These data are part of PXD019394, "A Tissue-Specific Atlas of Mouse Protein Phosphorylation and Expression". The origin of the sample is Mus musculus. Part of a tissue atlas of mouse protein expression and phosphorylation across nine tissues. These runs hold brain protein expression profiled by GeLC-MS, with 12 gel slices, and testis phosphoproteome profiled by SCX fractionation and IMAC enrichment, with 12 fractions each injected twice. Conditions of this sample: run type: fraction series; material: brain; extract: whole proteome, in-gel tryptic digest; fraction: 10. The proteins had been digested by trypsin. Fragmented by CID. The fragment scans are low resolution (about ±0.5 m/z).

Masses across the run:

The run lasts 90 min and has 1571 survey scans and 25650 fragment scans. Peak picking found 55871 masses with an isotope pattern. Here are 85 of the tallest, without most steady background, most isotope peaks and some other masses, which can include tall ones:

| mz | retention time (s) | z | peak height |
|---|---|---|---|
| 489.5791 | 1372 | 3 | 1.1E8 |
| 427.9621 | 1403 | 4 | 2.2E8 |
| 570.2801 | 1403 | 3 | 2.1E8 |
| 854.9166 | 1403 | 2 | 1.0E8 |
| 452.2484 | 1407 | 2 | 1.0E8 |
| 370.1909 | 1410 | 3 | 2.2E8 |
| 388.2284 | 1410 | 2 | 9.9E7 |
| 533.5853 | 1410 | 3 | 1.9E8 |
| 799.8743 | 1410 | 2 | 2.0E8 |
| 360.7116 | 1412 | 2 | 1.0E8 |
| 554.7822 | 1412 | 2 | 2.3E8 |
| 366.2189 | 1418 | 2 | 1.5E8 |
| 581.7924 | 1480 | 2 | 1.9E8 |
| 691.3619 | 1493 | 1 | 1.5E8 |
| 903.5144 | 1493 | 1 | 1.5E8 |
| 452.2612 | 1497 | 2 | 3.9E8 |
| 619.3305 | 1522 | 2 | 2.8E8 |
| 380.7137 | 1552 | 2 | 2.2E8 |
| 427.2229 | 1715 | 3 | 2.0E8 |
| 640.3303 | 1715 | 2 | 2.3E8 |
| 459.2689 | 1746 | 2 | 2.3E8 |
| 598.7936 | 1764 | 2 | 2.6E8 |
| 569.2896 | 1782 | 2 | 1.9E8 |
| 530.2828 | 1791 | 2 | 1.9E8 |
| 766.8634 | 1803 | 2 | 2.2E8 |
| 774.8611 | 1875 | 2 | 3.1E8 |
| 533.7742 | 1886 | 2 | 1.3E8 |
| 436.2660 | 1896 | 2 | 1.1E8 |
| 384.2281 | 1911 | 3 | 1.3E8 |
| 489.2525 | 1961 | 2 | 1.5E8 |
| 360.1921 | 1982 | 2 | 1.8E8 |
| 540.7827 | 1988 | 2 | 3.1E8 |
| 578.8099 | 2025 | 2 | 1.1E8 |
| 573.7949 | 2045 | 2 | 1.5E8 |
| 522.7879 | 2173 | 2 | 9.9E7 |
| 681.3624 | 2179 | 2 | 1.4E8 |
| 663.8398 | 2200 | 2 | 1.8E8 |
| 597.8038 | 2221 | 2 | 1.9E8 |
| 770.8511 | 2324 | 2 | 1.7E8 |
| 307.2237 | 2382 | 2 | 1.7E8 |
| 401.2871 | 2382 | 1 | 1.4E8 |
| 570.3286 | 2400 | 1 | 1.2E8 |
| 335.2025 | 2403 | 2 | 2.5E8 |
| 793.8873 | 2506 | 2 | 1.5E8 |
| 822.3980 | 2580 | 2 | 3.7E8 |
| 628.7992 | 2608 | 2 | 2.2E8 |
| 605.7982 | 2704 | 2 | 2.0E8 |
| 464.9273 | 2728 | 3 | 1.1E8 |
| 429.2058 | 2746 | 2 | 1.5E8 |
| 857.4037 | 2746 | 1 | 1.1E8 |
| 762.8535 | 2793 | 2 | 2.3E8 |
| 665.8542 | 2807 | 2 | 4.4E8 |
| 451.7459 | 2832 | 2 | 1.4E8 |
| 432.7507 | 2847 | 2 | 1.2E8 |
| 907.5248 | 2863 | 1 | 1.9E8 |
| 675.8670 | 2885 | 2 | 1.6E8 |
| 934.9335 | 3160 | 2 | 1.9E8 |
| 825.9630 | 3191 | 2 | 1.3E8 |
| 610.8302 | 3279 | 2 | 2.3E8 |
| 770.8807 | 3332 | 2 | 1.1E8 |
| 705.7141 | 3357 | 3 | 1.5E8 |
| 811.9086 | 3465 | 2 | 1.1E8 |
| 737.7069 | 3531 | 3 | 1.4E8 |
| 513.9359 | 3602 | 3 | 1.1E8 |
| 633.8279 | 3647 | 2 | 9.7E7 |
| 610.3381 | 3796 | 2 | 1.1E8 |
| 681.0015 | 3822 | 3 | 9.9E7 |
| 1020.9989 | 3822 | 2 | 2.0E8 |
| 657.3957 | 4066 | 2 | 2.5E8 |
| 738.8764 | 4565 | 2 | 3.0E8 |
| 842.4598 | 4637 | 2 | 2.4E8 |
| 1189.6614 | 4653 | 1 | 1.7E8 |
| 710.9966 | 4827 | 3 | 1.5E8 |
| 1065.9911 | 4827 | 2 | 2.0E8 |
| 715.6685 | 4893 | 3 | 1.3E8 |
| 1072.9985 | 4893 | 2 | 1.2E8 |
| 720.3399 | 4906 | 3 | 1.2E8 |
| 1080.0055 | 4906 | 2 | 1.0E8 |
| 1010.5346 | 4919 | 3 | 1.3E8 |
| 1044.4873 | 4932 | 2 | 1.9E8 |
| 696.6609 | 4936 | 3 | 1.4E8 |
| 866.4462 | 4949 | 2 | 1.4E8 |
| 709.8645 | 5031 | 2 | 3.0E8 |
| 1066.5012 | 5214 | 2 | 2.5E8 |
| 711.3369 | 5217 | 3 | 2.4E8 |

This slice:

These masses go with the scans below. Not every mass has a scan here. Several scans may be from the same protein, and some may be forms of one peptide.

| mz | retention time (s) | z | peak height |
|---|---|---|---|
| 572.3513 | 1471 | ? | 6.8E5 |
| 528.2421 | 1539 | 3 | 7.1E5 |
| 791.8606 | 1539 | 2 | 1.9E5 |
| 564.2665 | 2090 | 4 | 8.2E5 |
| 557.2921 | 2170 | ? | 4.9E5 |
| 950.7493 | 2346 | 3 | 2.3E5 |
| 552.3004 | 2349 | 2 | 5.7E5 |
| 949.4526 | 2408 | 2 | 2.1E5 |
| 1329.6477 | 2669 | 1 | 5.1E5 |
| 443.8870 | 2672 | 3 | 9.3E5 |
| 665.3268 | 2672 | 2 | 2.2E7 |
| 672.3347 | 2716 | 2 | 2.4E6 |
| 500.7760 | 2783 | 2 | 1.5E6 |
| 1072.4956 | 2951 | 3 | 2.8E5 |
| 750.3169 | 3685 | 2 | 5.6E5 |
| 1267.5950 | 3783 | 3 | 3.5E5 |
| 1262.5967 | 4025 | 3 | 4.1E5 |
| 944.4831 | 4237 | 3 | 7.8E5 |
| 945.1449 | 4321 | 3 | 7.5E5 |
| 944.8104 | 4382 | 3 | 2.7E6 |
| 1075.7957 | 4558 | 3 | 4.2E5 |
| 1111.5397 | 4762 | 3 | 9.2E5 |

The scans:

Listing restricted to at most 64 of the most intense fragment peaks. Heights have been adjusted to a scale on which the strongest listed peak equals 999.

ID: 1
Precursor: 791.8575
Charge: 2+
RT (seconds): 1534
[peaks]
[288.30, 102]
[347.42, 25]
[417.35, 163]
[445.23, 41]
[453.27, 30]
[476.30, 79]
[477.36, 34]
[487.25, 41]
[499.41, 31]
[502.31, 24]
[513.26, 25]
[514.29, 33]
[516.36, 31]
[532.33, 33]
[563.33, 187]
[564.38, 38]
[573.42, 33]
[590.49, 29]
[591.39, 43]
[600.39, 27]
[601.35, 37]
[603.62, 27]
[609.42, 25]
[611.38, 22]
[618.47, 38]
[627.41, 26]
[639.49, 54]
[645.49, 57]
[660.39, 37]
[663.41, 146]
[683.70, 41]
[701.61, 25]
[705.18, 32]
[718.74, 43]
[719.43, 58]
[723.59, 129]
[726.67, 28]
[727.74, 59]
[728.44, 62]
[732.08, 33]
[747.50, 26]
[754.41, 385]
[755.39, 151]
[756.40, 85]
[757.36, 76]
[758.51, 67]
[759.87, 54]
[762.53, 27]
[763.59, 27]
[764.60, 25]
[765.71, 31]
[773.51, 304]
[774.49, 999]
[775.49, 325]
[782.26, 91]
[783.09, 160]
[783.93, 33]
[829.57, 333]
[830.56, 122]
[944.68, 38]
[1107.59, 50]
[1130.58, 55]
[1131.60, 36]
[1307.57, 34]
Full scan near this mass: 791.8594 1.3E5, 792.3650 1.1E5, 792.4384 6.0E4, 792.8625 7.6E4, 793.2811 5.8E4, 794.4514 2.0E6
Candidate: HGEEWDPQKAEEK 99%
Interpreted peaks: 476.30: y4 | 829.57: y7 +PQK | 944.68: y8 +D | 1130.58: y9 +W | 723.59: y12^2 +GEE | 453.27: b4 | 639.49: b5 +W | 754.41: b6 +D | 1107.59: b9 +PQK | 1307.57: b11 +AE | 417.35: b7-H2O^2 | 611.38: a5 | 783.09: parent-H2O^2 | 477.36: y4 M+1 | 755.39: b6 M+1 | 830.56: y7 M+1 | 1131.60: y9 M+1

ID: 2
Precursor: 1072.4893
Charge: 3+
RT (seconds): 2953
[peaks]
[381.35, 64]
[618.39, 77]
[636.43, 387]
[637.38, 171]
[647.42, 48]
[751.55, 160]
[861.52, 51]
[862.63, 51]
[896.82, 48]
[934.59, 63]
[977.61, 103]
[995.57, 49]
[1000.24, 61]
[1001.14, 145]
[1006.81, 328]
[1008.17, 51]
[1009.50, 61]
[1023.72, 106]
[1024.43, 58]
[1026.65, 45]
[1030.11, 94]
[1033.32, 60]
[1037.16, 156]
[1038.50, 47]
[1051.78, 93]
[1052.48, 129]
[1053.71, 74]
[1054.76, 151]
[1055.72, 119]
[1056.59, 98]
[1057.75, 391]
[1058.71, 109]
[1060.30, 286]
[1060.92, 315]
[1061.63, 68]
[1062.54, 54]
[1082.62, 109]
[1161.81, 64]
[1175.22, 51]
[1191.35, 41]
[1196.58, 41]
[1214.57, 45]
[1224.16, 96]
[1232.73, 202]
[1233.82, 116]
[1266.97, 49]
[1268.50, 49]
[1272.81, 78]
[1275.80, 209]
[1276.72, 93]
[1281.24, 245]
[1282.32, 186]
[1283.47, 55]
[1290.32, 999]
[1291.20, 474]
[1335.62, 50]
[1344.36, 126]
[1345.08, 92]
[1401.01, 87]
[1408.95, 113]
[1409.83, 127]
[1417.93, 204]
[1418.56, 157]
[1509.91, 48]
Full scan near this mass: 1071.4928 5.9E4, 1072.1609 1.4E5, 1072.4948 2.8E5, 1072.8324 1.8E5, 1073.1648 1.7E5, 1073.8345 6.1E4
Candidate: TPSELHNDN[Deamidated]FSLSTIAEGSHPNDDPSAPHK 55%; else TPSELHN[Deamidated]DNFSLSTIAEGSHPNDDPSAPHK 20%; else TPSELHNDNFSLSTIAEGSHPNDDPSAPHK at M+1 5%; else something else 20%
Interpreted peaks (best match): 381.35: y3 +PHK | 636.43: y6 +PSA | 751.55: y7 +D | 1214.57: y11 | 1161.81: y22^2 | 1344.36: y25^2 +HND | 896.82: y25^3 | 1401.01: y26^2 +L | 934.59: y26^3 | 977.61: y27^3 +E | 1006.81: y28^3 +S | 1009.50: b9 | 1290.32: b24^2 | 1417.93: b27^2 +PSA | 618.39: y6-H2O | 1196.58: y11-H2O | 1335.62: y25-H2O^2 | 647.42: b6-H2O | 1060.92: b20-H2O^2 | 1224.16: b23-H2O^2 | 637.38: y6 M+1

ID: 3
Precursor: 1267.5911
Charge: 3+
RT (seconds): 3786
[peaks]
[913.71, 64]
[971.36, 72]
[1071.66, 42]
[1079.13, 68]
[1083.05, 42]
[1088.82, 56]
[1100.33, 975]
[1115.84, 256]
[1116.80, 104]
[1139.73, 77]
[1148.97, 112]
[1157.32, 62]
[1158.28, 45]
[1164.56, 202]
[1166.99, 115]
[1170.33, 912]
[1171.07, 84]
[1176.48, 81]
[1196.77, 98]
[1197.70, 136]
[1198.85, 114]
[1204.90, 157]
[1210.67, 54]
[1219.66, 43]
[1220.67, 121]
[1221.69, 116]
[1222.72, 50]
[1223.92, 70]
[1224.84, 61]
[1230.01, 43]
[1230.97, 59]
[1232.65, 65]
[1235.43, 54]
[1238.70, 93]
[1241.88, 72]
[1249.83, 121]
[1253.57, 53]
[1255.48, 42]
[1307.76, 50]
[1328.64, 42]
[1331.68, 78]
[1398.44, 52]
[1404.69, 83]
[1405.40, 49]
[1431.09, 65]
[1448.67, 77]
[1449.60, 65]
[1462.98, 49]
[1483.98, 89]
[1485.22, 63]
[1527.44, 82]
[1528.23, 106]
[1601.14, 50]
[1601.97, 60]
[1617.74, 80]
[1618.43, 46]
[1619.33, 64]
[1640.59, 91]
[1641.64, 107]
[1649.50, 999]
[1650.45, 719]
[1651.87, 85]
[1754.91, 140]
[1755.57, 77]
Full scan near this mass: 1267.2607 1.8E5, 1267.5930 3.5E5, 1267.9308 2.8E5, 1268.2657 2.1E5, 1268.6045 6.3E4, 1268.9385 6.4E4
Candidate: YEPIPFSASM[Oxidation]NESTPTGITDHIAQ[Deamidated]GPEPNLEESPK 35%; else YEPIPFSASM[Oxidation]NESTPTGITDHIAQGPEPN[Deamidated]LEESPK 35%; else YEPIPFSASM[Oxidation]N[Deamidated]ESTPTGITDHIAQGPEPNLEESPK 5%; else something else 25%
These differ only in where the modification sits.
Interpreted peaks (best match): 1196.77: y11 | 1166.99: y22^2 | 1405.40: y26^2 | 1448.67: y27^2 +S | 1601.14: y30^2 +FSA | 1649.50: y31^2 +P | 1100.33: y31^3 | 1754.91: y33^2 +PI | 1170.33: y33^3 | 1253.57: b11 | 1238.70: b23^2

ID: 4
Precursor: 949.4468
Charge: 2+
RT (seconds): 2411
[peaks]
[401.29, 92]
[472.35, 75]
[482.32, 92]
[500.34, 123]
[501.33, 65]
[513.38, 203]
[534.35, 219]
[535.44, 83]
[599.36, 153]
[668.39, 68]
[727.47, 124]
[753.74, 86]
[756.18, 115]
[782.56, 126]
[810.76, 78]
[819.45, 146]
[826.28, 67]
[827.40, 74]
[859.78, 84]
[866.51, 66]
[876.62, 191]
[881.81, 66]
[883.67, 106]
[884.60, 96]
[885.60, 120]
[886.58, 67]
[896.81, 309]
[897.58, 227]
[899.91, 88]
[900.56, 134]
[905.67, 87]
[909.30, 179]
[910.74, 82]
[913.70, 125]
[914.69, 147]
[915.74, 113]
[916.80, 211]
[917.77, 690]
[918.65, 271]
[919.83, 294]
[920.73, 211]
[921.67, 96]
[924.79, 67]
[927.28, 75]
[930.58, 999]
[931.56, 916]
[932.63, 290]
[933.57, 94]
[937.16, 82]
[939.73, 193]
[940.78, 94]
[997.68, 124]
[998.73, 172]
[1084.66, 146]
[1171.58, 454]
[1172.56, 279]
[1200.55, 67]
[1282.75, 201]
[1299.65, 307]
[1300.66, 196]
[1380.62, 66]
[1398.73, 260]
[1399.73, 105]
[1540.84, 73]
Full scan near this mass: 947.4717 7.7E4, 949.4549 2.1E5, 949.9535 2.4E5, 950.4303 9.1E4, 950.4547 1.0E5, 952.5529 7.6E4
Candidate: VN[Deamidated]GEVVQSSNTNQM[Oxidation]VFK 95%
Interpreted peaks: 668.39: y5 | 782.56: y6 +N | 883.67: y7 +T | 1084.66: y9 +SN | 1171.58: y10 +S | 1299.65: y11 +Q | 1398.73: y12 +V | 899.91: y16^2 | 401.29: b4 | 500.34: b5 +V | 599.36: b6 +V | 727.47: b7 +Q | 866.51: y7-NH3 | 1380.62: y12-H2O | 482.32: b5-H2O | 472.35: a5 | 997.68: y8 or b10-H2O | 1172.56: y10 M+1 | 1300.66: y11 M+1 | 1399.73: y12 M+1

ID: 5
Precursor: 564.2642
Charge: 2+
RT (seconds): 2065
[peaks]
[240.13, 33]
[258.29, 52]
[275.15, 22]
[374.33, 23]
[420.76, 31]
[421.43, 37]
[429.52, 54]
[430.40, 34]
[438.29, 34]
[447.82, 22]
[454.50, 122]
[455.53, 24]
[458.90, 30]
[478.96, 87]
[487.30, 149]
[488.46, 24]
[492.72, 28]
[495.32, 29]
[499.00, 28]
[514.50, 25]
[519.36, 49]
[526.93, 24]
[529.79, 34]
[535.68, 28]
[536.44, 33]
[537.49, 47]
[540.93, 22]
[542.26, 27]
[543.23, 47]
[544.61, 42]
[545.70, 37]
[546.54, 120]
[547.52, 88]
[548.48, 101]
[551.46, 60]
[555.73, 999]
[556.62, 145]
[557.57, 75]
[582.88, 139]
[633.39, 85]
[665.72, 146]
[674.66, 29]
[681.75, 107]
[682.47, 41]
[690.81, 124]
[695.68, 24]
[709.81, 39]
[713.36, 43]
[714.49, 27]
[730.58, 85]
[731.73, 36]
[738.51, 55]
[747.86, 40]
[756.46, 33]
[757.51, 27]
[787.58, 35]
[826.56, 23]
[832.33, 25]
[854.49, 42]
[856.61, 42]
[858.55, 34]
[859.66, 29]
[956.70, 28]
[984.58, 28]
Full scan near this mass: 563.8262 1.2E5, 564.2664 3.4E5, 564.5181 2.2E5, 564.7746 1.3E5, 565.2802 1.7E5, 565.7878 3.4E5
Candidate: WGPGPDGASGAR 90%
Interpreted peaks: 633.39: y7 | 730.58: y8 +P | 787.58: y9 +G | 495.32: b5 | 738.51: b8 +DGA | 555.73: parent-H2O^2 | 731.73: y8 M+1

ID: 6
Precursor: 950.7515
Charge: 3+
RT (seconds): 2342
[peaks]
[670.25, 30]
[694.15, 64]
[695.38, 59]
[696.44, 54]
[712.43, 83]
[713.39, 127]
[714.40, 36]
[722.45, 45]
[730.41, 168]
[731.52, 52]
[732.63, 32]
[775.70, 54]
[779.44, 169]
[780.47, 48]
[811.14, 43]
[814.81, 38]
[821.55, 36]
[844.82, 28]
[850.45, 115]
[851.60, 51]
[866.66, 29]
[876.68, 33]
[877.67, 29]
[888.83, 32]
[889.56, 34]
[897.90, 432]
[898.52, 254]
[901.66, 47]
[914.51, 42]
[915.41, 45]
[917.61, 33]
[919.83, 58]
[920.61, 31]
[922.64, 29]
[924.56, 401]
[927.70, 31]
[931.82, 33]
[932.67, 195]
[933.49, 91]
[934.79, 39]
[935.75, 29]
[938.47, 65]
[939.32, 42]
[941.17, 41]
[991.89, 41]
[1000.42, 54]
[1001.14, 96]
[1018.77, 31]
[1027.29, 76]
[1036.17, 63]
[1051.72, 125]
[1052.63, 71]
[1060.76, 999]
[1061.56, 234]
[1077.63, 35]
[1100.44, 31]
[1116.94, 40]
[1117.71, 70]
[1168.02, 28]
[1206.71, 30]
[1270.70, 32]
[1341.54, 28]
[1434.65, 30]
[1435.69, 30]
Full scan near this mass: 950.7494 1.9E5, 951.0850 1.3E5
Candidate: ENQGSTLPGSEEASQQENLAGGDSGSDGK at M+1 85%; else something else 15%
Interpreted peaks: 722.45: y8 | 779.44: y9 +G | 850.45: y10 +A | 1077.63: y12 +NL | 1206.71: y13 +E | 1060.76: y22^2 | 730.41: b7 | 1100.44: b11 | 1051.72: y22-H2O^2 | 712.43: b7-H2O | 713.39: b7-NH3 | 714.40: b7-NH3 M+1 | 731.52: b7 M+1 | 780.47: y9 M+1 | 851.60: y10 M+1

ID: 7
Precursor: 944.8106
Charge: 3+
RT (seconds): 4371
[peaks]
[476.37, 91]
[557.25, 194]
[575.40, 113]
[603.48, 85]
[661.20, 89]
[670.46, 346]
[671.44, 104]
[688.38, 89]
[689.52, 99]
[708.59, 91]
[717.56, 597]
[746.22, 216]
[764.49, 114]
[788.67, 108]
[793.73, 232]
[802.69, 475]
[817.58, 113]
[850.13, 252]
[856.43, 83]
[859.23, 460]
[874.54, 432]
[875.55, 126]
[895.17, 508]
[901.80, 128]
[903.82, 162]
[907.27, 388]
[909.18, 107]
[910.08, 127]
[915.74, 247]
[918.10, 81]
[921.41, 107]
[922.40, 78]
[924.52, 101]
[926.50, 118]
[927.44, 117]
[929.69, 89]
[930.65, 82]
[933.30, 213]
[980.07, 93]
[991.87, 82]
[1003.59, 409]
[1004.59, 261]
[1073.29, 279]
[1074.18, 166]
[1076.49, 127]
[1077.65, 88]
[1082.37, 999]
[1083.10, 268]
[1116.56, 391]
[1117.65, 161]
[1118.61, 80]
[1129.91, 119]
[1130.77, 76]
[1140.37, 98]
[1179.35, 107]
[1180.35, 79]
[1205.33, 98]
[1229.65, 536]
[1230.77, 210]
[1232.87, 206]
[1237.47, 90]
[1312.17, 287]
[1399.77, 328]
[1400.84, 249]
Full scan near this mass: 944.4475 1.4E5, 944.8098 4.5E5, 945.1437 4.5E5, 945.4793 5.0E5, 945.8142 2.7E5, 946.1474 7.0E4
Candidate: LPGTWDPATHQGGN[Deamidated]GILLEGELVDVSR 80%; else LPGTWDPATHQ[Deamidated]GGNGILLEGELVDVSR 10%
These differ only in where the modification sits.
Interpreted peaks (best match): 476.37: y4 | 575.40: y5 +V | 688.38: y6 +L | 817.58: y7 +E | 874.54: y8 +G | 1003.59: y9 +E | 1116.56: y10 +L | 1229.65: y11 +L | 1399.77: y13 +GI | 689.52: y20^3 | 1082.37: y21^2 +P | 1232.87: y23^2 +WD | 907.27: y26^3 +PGT | 670.46: b6 | 1076.49: b10 | 717.56: b14^2 | 746.22: b15^2 +G | 802.69: b16^2 +I | 859.23: b17^2 +L | 915.74: b18^2 +L | 980.07: b19^2 +E | 1129.91: b22^2 +GEL | 1179.35: b23^2 +V | 557.25: y5-H2O | 921.41: b9-H2O | 708.59: b14-H2O^2 | 1073.29: b21^2 or y21-H2O^2 | 671.44: b6 M+1 | 875.55: y8 M+1 | 922.40: b9-H2O M+1 | 1004.59: y9 M+1 | 1077.65: b10 M+1 | 1117.65: y10 M+1 | 1230.77: y11 M+1 | 1400.84: y13 M+1

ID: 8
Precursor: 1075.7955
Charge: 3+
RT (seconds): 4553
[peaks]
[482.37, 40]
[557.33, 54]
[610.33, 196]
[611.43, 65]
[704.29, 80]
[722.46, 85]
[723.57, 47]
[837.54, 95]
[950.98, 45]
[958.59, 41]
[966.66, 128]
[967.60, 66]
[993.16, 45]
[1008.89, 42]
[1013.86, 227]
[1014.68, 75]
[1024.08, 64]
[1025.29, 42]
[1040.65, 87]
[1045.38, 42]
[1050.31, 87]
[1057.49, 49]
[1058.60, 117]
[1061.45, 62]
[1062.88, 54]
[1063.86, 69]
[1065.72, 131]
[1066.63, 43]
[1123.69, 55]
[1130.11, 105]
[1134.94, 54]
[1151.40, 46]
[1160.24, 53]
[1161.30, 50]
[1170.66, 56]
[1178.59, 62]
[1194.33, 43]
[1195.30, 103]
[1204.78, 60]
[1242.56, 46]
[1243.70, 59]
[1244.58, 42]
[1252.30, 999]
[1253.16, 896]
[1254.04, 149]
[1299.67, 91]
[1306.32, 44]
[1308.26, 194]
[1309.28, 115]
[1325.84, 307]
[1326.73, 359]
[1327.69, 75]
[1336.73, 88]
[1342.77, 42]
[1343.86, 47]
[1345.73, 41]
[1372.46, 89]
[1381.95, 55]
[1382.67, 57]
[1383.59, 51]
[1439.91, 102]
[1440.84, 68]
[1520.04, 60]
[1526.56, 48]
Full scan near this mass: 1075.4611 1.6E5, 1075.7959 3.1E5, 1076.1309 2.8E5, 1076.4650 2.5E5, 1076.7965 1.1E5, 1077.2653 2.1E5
Candidate: SVC[Carbamidomethyl]DLFPSYC[Carbamidomethyl]HN[Deamidated]GGQC[Carbamidomethyl]YLVENIGAFC[Carbamidomethyl]R at M+1 80%; else SVC[Carbamidomethyl]DLFPSYC[Carbamidomethyl]HNGGQ[Deamidated]C[Carbamidomethyl]YLVENIGAFC[Carbamidomethyl]R at M+1 5%; else something else 15%
Interpreted peaks (best match): 482.37: y3 +FC[Carbamidomethyl]R | 610.33: y5 +GA | 837.54: y7 +NI | 966.66: y8 +E | 1065.72: y9 +V | 1178.59: y10 +L | 1160.24: y19^2 | 1252.30: y21^2 +PS | 1325.84: y22^2 +F | 1439.91: y24^2 +DL | 1520.04: y25^2 +C[Carbamidomethyl] | 1013.86: y25^3 | 722.46: b6 | 1024.08: b17^2 | 1130.11: b19^2 +LV | 1308.26: b22^2 +ENI | 1336.73: b23^2 +G | 1372.46: b24^2 +A | 557.33: b5-H2O | 611.43: y5 M+1 | 967.60: y8 M+1 | 1066.63: y9 M+1

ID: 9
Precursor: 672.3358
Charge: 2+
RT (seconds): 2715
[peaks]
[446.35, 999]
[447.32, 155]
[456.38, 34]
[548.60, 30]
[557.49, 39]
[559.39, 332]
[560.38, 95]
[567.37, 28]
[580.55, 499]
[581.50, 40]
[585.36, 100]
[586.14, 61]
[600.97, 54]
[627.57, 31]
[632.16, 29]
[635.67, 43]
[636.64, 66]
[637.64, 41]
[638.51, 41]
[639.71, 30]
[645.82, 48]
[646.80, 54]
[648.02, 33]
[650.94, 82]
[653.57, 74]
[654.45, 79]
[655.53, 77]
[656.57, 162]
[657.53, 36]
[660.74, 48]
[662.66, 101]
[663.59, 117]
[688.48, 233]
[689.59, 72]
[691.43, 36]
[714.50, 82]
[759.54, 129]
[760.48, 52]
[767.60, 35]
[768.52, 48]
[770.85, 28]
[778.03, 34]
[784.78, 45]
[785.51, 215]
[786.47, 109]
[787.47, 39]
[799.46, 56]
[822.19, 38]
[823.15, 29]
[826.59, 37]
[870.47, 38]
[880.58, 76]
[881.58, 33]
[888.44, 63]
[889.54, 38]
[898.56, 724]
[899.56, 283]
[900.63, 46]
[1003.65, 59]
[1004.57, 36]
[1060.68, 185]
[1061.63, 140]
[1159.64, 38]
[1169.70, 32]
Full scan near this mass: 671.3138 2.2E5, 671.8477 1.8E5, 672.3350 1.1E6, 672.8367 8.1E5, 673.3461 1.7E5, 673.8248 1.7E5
Candidate: ALVGDEAELPC[Propionamide]R 70%; else something else 30%
Interpreted peaks: 446.35: y3 +PC[Propionamide]R | 559.39: y4 +L | 688.48: y5 +E | 759.54: y6 +A | 888.44: y7 +E | 1003.65: y8 +D | 1060.68: y9 +G | 1159.64: y10 +V | 580.55: y10^2 | 456.38: b5 | 585.36: b6 +E | 656.57: b7 +A | 785.51: b8 +E | 898.56: b9 +L | 1169.70: b11 +PC[Propionamide] | 567.37: b6-H2O | 638.51: b7-H2O | 880.58: b9-H2O | 663.59: parent-H2O^2 | 447.32: y3 M+1 | 560.38: y4 M+1 | 657.53: b7 M+1 | 689.59: y5 M+1 | 760.48: y6 M+1 | 786.47: b8 M+1 | 881.58: b9-H2O M+1 | 889.54: y7 M+1 | 899.56: b9 M+1 | 1004.57: y8 M+1 | 1061.63: y9 M+1

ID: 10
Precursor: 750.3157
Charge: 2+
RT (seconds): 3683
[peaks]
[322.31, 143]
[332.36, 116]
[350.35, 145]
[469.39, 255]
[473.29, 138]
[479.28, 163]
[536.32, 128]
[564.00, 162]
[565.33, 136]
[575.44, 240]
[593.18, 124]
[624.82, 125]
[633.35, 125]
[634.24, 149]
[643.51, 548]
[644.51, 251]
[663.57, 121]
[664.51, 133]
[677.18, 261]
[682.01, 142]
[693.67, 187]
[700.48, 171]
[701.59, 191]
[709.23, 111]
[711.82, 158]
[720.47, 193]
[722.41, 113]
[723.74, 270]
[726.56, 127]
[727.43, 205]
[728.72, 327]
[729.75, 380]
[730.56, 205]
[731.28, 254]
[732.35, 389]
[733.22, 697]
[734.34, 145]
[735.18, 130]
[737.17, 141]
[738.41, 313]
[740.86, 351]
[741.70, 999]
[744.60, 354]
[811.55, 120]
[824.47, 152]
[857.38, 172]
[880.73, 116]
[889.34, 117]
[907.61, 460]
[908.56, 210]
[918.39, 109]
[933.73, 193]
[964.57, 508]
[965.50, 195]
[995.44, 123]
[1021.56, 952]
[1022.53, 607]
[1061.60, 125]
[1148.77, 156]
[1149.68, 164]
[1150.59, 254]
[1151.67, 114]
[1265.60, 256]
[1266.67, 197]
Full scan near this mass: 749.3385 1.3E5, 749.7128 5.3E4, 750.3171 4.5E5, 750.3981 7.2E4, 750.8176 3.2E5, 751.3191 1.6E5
Candidate: FSDEGGYTC[Propionamide]FFR 90%
Interpreted peaks: 469.39: y3 +FFR | 643.51: y4 +C[Propionamide] | 744.60: y5 +T | 907.61: y6 +Y | 964.57: y7 +G | 1021.56: y8 +G | 1150.59: y9 +E | 1265.60: y10 +D | 633.35: y10^2 | 350.35: b3 +FSD | 479.28: b4 +E | 536.32: b5 +G | 857.38: b8 +GYT | 727.43: y5-NH3 | 738.41: b7-H2O | 565.33: a6 | 322.31: y2 or a3 | 741.70: parent-H2O^2 | 644.51: y4 M+1 | 908.56: y6 M+1 | 965.50: y7 M+1 | 1022.53: y8 M+1 | 1151.67: y9 M+1 | 1266.67: y10 M+1

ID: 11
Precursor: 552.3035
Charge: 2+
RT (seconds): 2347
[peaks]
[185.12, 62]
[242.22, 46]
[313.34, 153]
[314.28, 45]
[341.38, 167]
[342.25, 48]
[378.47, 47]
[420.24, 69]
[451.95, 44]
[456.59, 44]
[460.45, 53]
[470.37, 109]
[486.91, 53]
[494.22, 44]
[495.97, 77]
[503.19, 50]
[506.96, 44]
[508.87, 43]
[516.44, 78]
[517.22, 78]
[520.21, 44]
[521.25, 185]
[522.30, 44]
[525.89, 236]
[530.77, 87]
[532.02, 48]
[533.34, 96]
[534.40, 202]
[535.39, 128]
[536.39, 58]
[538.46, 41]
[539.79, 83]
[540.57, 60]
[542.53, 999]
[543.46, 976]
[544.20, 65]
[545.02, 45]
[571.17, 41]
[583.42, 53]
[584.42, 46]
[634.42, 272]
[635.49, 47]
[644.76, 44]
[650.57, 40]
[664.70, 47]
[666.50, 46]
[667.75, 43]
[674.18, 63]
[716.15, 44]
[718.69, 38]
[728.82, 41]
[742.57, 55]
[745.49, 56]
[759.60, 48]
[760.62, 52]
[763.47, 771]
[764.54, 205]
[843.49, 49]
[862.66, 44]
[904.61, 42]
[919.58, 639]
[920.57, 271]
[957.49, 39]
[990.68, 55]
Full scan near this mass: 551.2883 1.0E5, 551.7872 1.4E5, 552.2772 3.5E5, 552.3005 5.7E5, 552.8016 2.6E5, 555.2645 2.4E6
Candidate: LAGVELTESGK 99%
Interpreted peaks: 420.24: y4 | 521.25: y5 +T | 634.42: y6 +L | 763.47: y7 +E | 919.58: y9 +GV | 990.68: y10 +A | 185.12: b2 +LA | 242.22: b3 +G | 341.38: b4 +V | 470.37: b5 +E | 583.42: b6 +L | 957.49: b10 | 745.49: y7-H2O | 666.50: b7-H2O | 313.34: a4 | 522.30: y5 M+1 | 635.49: y6 M+1 | 764.54: y7 M+1 | 920.57: y9 M+1

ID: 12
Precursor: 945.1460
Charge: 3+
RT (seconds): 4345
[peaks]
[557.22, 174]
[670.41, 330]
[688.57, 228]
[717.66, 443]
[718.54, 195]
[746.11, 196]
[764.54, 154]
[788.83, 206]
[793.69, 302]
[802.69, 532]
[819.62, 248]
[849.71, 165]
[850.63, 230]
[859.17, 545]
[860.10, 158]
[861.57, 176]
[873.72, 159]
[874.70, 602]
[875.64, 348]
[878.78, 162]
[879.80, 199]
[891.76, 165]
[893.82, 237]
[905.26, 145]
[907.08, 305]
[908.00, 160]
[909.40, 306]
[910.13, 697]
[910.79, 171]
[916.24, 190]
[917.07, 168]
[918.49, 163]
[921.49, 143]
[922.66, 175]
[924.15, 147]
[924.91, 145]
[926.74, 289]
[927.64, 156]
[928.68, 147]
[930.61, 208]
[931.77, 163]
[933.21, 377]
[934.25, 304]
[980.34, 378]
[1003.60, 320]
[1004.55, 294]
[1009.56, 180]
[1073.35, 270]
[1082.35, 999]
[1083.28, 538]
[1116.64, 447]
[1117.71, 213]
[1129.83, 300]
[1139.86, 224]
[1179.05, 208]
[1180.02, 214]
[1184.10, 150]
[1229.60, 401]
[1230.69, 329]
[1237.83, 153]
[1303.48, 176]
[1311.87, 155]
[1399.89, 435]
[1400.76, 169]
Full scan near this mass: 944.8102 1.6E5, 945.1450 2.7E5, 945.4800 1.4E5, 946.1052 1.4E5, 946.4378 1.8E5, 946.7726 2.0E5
Candidate: LPGTWDPATHQGGN[Deamidated]GILLEGELVDVSR at M+1 75%; else LPGTWDPATHQ[Deamidated]GGN[Deamidated]GILLEGELVDVSR 10%; else something else 15%
The extra dalton could be deamidation or an isotope peak.
Interpreted peaks (best match): 688.57: y6 | 1003.60: y9 +EGE | 1116.64: y10 +L | 1229.60: y11 +L | 1399.89: y13 +GI | 1082.35: y21^2 | 1139.86: y22^2 +D | 1311.87: y25^2 +GTW | 670.41: b6 | 717.66: b14^2 | 746.11: b15^2 +G | 802.69: b16^2 +I | 859.17: b17^2 +L | 980.34: b19^2 +LE | 1129.83: b22^2 +GEL | 921.49: b9-H2O | 1073.35: b21^2 or y21-H2O^2 | 1117.71: y10 M+1 | 1230.69: y11 M+1 | 1400.76: y13 M+1

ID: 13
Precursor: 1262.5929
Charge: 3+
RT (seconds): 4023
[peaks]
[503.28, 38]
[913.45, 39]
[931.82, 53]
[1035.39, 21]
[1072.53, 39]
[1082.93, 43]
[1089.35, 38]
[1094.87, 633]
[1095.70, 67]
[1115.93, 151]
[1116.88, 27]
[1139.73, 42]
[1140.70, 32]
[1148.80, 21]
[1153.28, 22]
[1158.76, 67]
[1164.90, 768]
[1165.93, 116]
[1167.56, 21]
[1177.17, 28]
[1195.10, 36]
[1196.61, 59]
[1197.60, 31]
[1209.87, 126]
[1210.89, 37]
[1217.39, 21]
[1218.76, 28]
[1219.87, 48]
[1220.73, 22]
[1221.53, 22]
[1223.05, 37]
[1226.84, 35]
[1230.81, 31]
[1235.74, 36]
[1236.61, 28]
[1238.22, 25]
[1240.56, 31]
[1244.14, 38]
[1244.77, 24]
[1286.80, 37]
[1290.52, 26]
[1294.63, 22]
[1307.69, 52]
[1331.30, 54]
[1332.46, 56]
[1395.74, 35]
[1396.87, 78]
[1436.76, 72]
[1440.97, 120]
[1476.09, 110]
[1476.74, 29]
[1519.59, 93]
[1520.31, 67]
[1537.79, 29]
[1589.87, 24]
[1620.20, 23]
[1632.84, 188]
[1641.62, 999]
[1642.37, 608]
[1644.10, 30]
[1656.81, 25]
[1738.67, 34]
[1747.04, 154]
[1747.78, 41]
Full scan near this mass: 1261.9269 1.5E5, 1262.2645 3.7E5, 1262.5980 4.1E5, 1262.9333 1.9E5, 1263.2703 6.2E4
Candidate: YEPIPFSASMN[Deamidated]ESTPTGITDHIAQGPEPNLEESPK at M+1 85%; else something else 15%
Interpreted peaks: 913.45: y8 | 1196.61: y11 +GPE | 1395.74: y13 +AQ | 1115.93: y21^2 | 1209.87: y23^2 +ST | 1440.97: y27^2 | 1519.59: y29^2 +SA | 1641.62: y31^2 +PF | 1094.87: y31^3 | 1747.04: y33^2 +PI | 1164.90: y33^3 | 503.28: b4 | 1307.69: y12-NH3 | 1632.84: y31-H2O^2 | 1221.53: b11-NH3 | 1476.09: y28^2 or b28-H2O^2 | 1197.60: y11 M+1

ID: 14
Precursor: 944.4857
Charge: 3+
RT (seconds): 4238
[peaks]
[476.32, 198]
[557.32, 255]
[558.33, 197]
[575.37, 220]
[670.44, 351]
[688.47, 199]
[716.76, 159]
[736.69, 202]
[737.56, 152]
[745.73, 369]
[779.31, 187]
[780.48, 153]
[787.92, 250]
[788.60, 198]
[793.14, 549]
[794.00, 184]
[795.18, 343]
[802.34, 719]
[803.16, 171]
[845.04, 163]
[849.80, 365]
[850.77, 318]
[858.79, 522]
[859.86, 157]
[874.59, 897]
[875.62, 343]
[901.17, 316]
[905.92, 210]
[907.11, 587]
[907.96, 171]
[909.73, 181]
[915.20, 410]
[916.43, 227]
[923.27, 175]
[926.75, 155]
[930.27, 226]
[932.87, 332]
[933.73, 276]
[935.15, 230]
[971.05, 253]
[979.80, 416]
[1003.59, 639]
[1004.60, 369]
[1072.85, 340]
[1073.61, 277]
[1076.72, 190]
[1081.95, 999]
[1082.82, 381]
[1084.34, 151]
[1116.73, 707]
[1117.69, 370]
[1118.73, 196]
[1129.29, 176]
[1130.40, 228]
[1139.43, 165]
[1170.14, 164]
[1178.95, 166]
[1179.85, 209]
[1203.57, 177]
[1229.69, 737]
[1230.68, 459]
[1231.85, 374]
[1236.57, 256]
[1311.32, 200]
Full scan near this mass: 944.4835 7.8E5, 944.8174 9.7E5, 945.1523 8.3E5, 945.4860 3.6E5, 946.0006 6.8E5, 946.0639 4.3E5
Candidate: LPGTWDPATHQGGNGILLEGELVDVSR 99%
Interpreted peaks: 476.32: y4 | 575.37: y5 +V | 688.47: y6 +L | 874.59: y8 +GE | 1003.59: y9 +E | 1116.73: y10 +L | 1229.69: y11 +L | 1081.95: y21^2 | 1139.43: y22^2 +D | 1311.32: y25^2 +GTW | 907.11: y26^3 +P | 670.44: b6 | 1076.72: b10 | 745.73: b15^2 | 802.34: b16^2 +I | 858.79: b17^2 +L | 915.20: b18^2 +L | 979.80: b19^2 +E | 1072.85: b21^2 +GE | 1129.29: b22^2 +L | 1178.95: b23^2 +V | 793.14: b16-H2O^2 | 875.62: y8 M+1 | 1004.60: y9 M+1 | 1117.69: y10 M+1 | 1230.68: y11 M+1

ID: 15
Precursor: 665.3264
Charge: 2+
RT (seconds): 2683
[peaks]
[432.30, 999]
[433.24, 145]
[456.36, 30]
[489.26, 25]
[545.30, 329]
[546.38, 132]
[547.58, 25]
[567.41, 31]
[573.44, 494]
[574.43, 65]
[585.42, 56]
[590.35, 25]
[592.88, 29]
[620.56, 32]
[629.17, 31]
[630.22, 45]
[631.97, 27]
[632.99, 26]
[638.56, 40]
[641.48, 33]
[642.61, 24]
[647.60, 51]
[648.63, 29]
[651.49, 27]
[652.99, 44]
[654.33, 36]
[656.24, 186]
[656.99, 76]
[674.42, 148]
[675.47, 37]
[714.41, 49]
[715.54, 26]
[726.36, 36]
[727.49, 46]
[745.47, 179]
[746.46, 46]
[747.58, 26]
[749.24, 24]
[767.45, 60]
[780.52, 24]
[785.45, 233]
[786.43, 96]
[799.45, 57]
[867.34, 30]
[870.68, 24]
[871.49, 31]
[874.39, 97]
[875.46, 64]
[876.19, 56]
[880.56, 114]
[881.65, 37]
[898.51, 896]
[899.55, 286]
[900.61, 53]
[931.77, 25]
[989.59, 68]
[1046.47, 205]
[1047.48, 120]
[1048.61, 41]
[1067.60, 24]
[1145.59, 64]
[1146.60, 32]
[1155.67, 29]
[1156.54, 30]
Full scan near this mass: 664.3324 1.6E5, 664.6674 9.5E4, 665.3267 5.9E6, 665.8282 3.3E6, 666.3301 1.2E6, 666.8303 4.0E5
Candidate: ALVGDEAELPC[Carbamidomethyl]R 99%
Interpreted peaks: 432.30: y3 +PC[Carbamidomethyl]R | 545.30: y4 +L | 674.42: y5 +E | 745.47: y6 +A | 874.39: y7 +E | 989.59: y8 +D | 1046.47: y9 +G | 1145.59: y10 +V | 573.44: y10^2 | 456.36: b5 | 585.42: b6 +E | 785.45: b8 +AE | 898.51: b9 +L | 1155.67: b11 +PC[Carbamidomethyl] | 727.49: y6-H2O | 567.41: b6-H2O | 767.45: b8-H2O | 880.56: b9-H2O | 433.24: y3 M+1 | 546.38: y4 M+1 | 675.47: y5 M+1 | 746.46: y6 M+1 | 786.43: b8 M+1 | 875.46: y7 M+1 | 881.65: b9-H2O M+1 | 899.55: b9 M+1 | 1047.48: y9 M+1 | 1146.60: y10 M+1

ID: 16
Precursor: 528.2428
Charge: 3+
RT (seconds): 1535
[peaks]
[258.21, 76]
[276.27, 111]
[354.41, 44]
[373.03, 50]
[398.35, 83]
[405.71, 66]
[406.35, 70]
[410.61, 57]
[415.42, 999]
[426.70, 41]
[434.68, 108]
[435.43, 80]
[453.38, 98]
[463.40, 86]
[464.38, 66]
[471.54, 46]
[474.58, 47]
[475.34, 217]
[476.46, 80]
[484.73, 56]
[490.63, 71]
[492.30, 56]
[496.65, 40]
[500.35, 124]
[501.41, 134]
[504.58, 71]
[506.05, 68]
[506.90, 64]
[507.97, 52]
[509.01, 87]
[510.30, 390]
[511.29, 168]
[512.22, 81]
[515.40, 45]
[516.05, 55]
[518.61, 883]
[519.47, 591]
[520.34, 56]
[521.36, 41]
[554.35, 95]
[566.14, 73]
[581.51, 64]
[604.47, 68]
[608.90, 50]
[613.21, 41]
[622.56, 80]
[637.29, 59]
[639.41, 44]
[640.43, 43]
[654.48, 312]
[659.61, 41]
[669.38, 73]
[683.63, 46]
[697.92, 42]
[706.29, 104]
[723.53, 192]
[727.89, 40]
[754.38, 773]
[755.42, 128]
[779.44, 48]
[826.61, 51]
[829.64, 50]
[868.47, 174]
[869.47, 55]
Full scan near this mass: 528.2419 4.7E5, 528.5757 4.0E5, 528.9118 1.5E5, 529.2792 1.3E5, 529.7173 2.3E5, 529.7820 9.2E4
The same neutral mass as scan 1, in a different charge state and at about the same time. Recurring here: scan 1's b4, b5, b6, y7 and y12^2.
Candidate: HGEEWDPQKAEEK 98%
Interpreted peaks: 276.27: y2 +EK | 604.47: y5 +KAE | 829.64: y7 +PQ | 415.42: y7^2 | 723.53: y12^2 | 453.38: b4 | 639.41: b5 +W | 754.38: b6 +D | 554.35: b9^2 +PQK | 654.48: b11^2 +AE | 435.43: b4-H2O | 755.42: b6 M+1

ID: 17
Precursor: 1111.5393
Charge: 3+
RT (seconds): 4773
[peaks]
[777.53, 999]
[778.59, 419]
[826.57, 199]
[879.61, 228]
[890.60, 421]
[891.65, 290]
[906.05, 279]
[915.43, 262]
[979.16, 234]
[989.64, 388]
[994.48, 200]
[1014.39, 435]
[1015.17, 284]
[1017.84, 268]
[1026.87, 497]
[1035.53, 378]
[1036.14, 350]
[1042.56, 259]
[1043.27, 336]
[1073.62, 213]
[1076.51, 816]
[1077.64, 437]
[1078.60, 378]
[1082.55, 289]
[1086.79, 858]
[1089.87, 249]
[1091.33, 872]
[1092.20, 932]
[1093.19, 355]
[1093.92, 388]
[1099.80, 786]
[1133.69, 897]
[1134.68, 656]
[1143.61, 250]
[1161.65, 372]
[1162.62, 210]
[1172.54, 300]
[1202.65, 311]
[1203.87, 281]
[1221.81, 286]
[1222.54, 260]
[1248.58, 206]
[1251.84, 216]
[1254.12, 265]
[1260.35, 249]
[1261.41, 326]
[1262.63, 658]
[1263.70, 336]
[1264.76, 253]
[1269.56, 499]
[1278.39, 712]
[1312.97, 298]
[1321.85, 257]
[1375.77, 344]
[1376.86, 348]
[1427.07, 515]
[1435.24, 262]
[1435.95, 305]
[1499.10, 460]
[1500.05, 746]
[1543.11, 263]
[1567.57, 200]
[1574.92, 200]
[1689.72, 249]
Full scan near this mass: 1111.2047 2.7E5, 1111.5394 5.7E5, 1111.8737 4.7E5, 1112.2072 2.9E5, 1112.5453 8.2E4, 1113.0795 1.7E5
Candidate: EASHAGSWYTASGPQLNAQLEGWLSQVQSTK at M+1 45%; else EASHAGSWYTASGPQLN[Deamidated]AQLEGWLSQVQSTK 30%; else EASHAGSWYTASGPQ[Deamidated]LNAQLEGWLSQVQSTK 5%; else something else 20%
Interpreted peaks (best match): 777.53: y7 | 890.60: y8 +L | 1076.51: y9 +W | 1133.69: y10 +G | 1262.63: y11 +E | 1375.77: y12 +L | 1574.92: y14 +AQ | 1014.39: y18^2 | 1042.56: y19^2 +G | 1172.54: y22^2 +TAS | 1254.12: y23^2 +Y | 826.57: b8 | 989.64: b9 +Y | 1161.65: b11 +TA | 1248.58: b12 +S | 879.61: b17^2 | 979.16: b19^2 +AQ | 1035.53: b20^2 +L | 1221.81: b23^2 +EGW | 1278.39: b24^2 +L | 1321.85: b25^2 +S | 1435.24: b27^2 +QV | 1499.10: b28^2 +Q | 1543.11: b29^2 +S | 1143.61: b11-H2O | 906.05: b18-H2O^2 | 1312.97: b25-H2O^2 | 778.59: y7 M+1 | 891.65: y8 M+1 | 1077.64: y9 M+1 | 1134.68: y10 M+1 | 1162.62: b11 M+1 | 1263.70: y11 M+1

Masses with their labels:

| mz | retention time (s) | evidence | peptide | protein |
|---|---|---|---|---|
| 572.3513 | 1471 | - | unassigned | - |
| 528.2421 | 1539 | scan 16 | HGEEWDPQKAEEK | Spag7 |
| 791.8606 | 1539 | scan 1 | HGEEWDPQKAEEK | Spag7 |
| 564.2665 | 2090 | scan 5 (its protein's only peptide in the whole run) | WGPGPDGASGAR | Islr2 (rests on one peptide) |
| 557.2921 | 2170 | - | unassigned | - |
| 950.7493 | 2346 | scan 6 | ENQGSTLPGSEEASQQENLAGGDSGSDGK at M+1 | Naa12 |
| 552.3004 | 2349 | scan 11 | LAGVELTESGK | Protein C3orf33 homolog (Q8BN57) |
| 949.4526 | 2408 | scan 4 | VN[Deamidated]GEVVQSSNTNQM[Oxidation]VFK | Fahd2a |
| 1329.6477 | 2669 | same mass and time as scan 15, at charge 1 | ALVGDEAELPC[Carbamidomethyl]R | Mog |
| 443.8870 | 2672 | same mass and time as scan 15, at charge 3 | ALVGDEAELPC[Carbamidomethyl]R | Mog |
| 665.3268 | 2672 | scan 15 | ALVGDEAELPC[Carbamidomethyl]R | Mog |
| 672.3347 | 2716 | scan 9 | ALVGDEAELPC[Propionamide]R (uncertain) | Mog, if the peptide is right |
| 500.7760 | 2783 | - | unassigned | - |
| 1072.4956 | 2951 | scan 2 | TPSELHNDN[Deamidated]FSLSTIAEGSHPNDDPSAPHK (uncertain) | Cspg5, if the peptide is right |
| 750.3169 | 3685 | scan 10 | FSDEGGYTC[Propionamide]FFR | Mog |
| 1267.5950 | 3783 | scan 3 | YEPIPFSASM[Oxidation]NESTPTGITDHIAQ[Deamidated]GPEPNLEESPK (only a guess) | Ociad1, if the peptide is right |
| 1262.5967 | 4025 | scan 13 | YEPIPFSASMN[Deamidated]ESTPTGITDHIAQGPEPNLEESPK at M+1 | Ociad1 |
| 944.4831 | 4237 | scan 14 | LPGTWDPATHQGGNGILLEGELVDVSR | Arpin |
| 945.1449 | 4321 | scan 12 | LPGTWDPATHQGGN[Deamidated]GILLEGELVDVSR at M+1 (uncertain) | Arpin |
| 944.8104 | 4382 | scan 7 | LPGTWDPATHQGGN[Deamidated]GILLEGELVDVSR (site uncertain) | Arpin |
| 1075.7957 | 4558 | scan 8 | SVC[Carbamidomethyl]DLFPSYC[Carbamidomethyl]HN[Deamidated]GGQC[Carbamidomethyl]YLVENIGAFC[Carbamidomethyl]R at M+1 (uncertain) | Cspg5 (or a close relative) |
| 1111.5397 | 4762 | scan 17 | EASHAGSWYTASGPQLNAQLEGWLSQVQSTK at M+1 (modification uncertain) | Memo1 |

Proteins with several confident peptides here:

- Scans 10 and 15: 2 peptides of Myelin-oligodendrocyte glycoprotein (Mog, Q61885). These scans cover residues 42-53 and 118-129 of its 246 residues. Scan 9 may belong here too.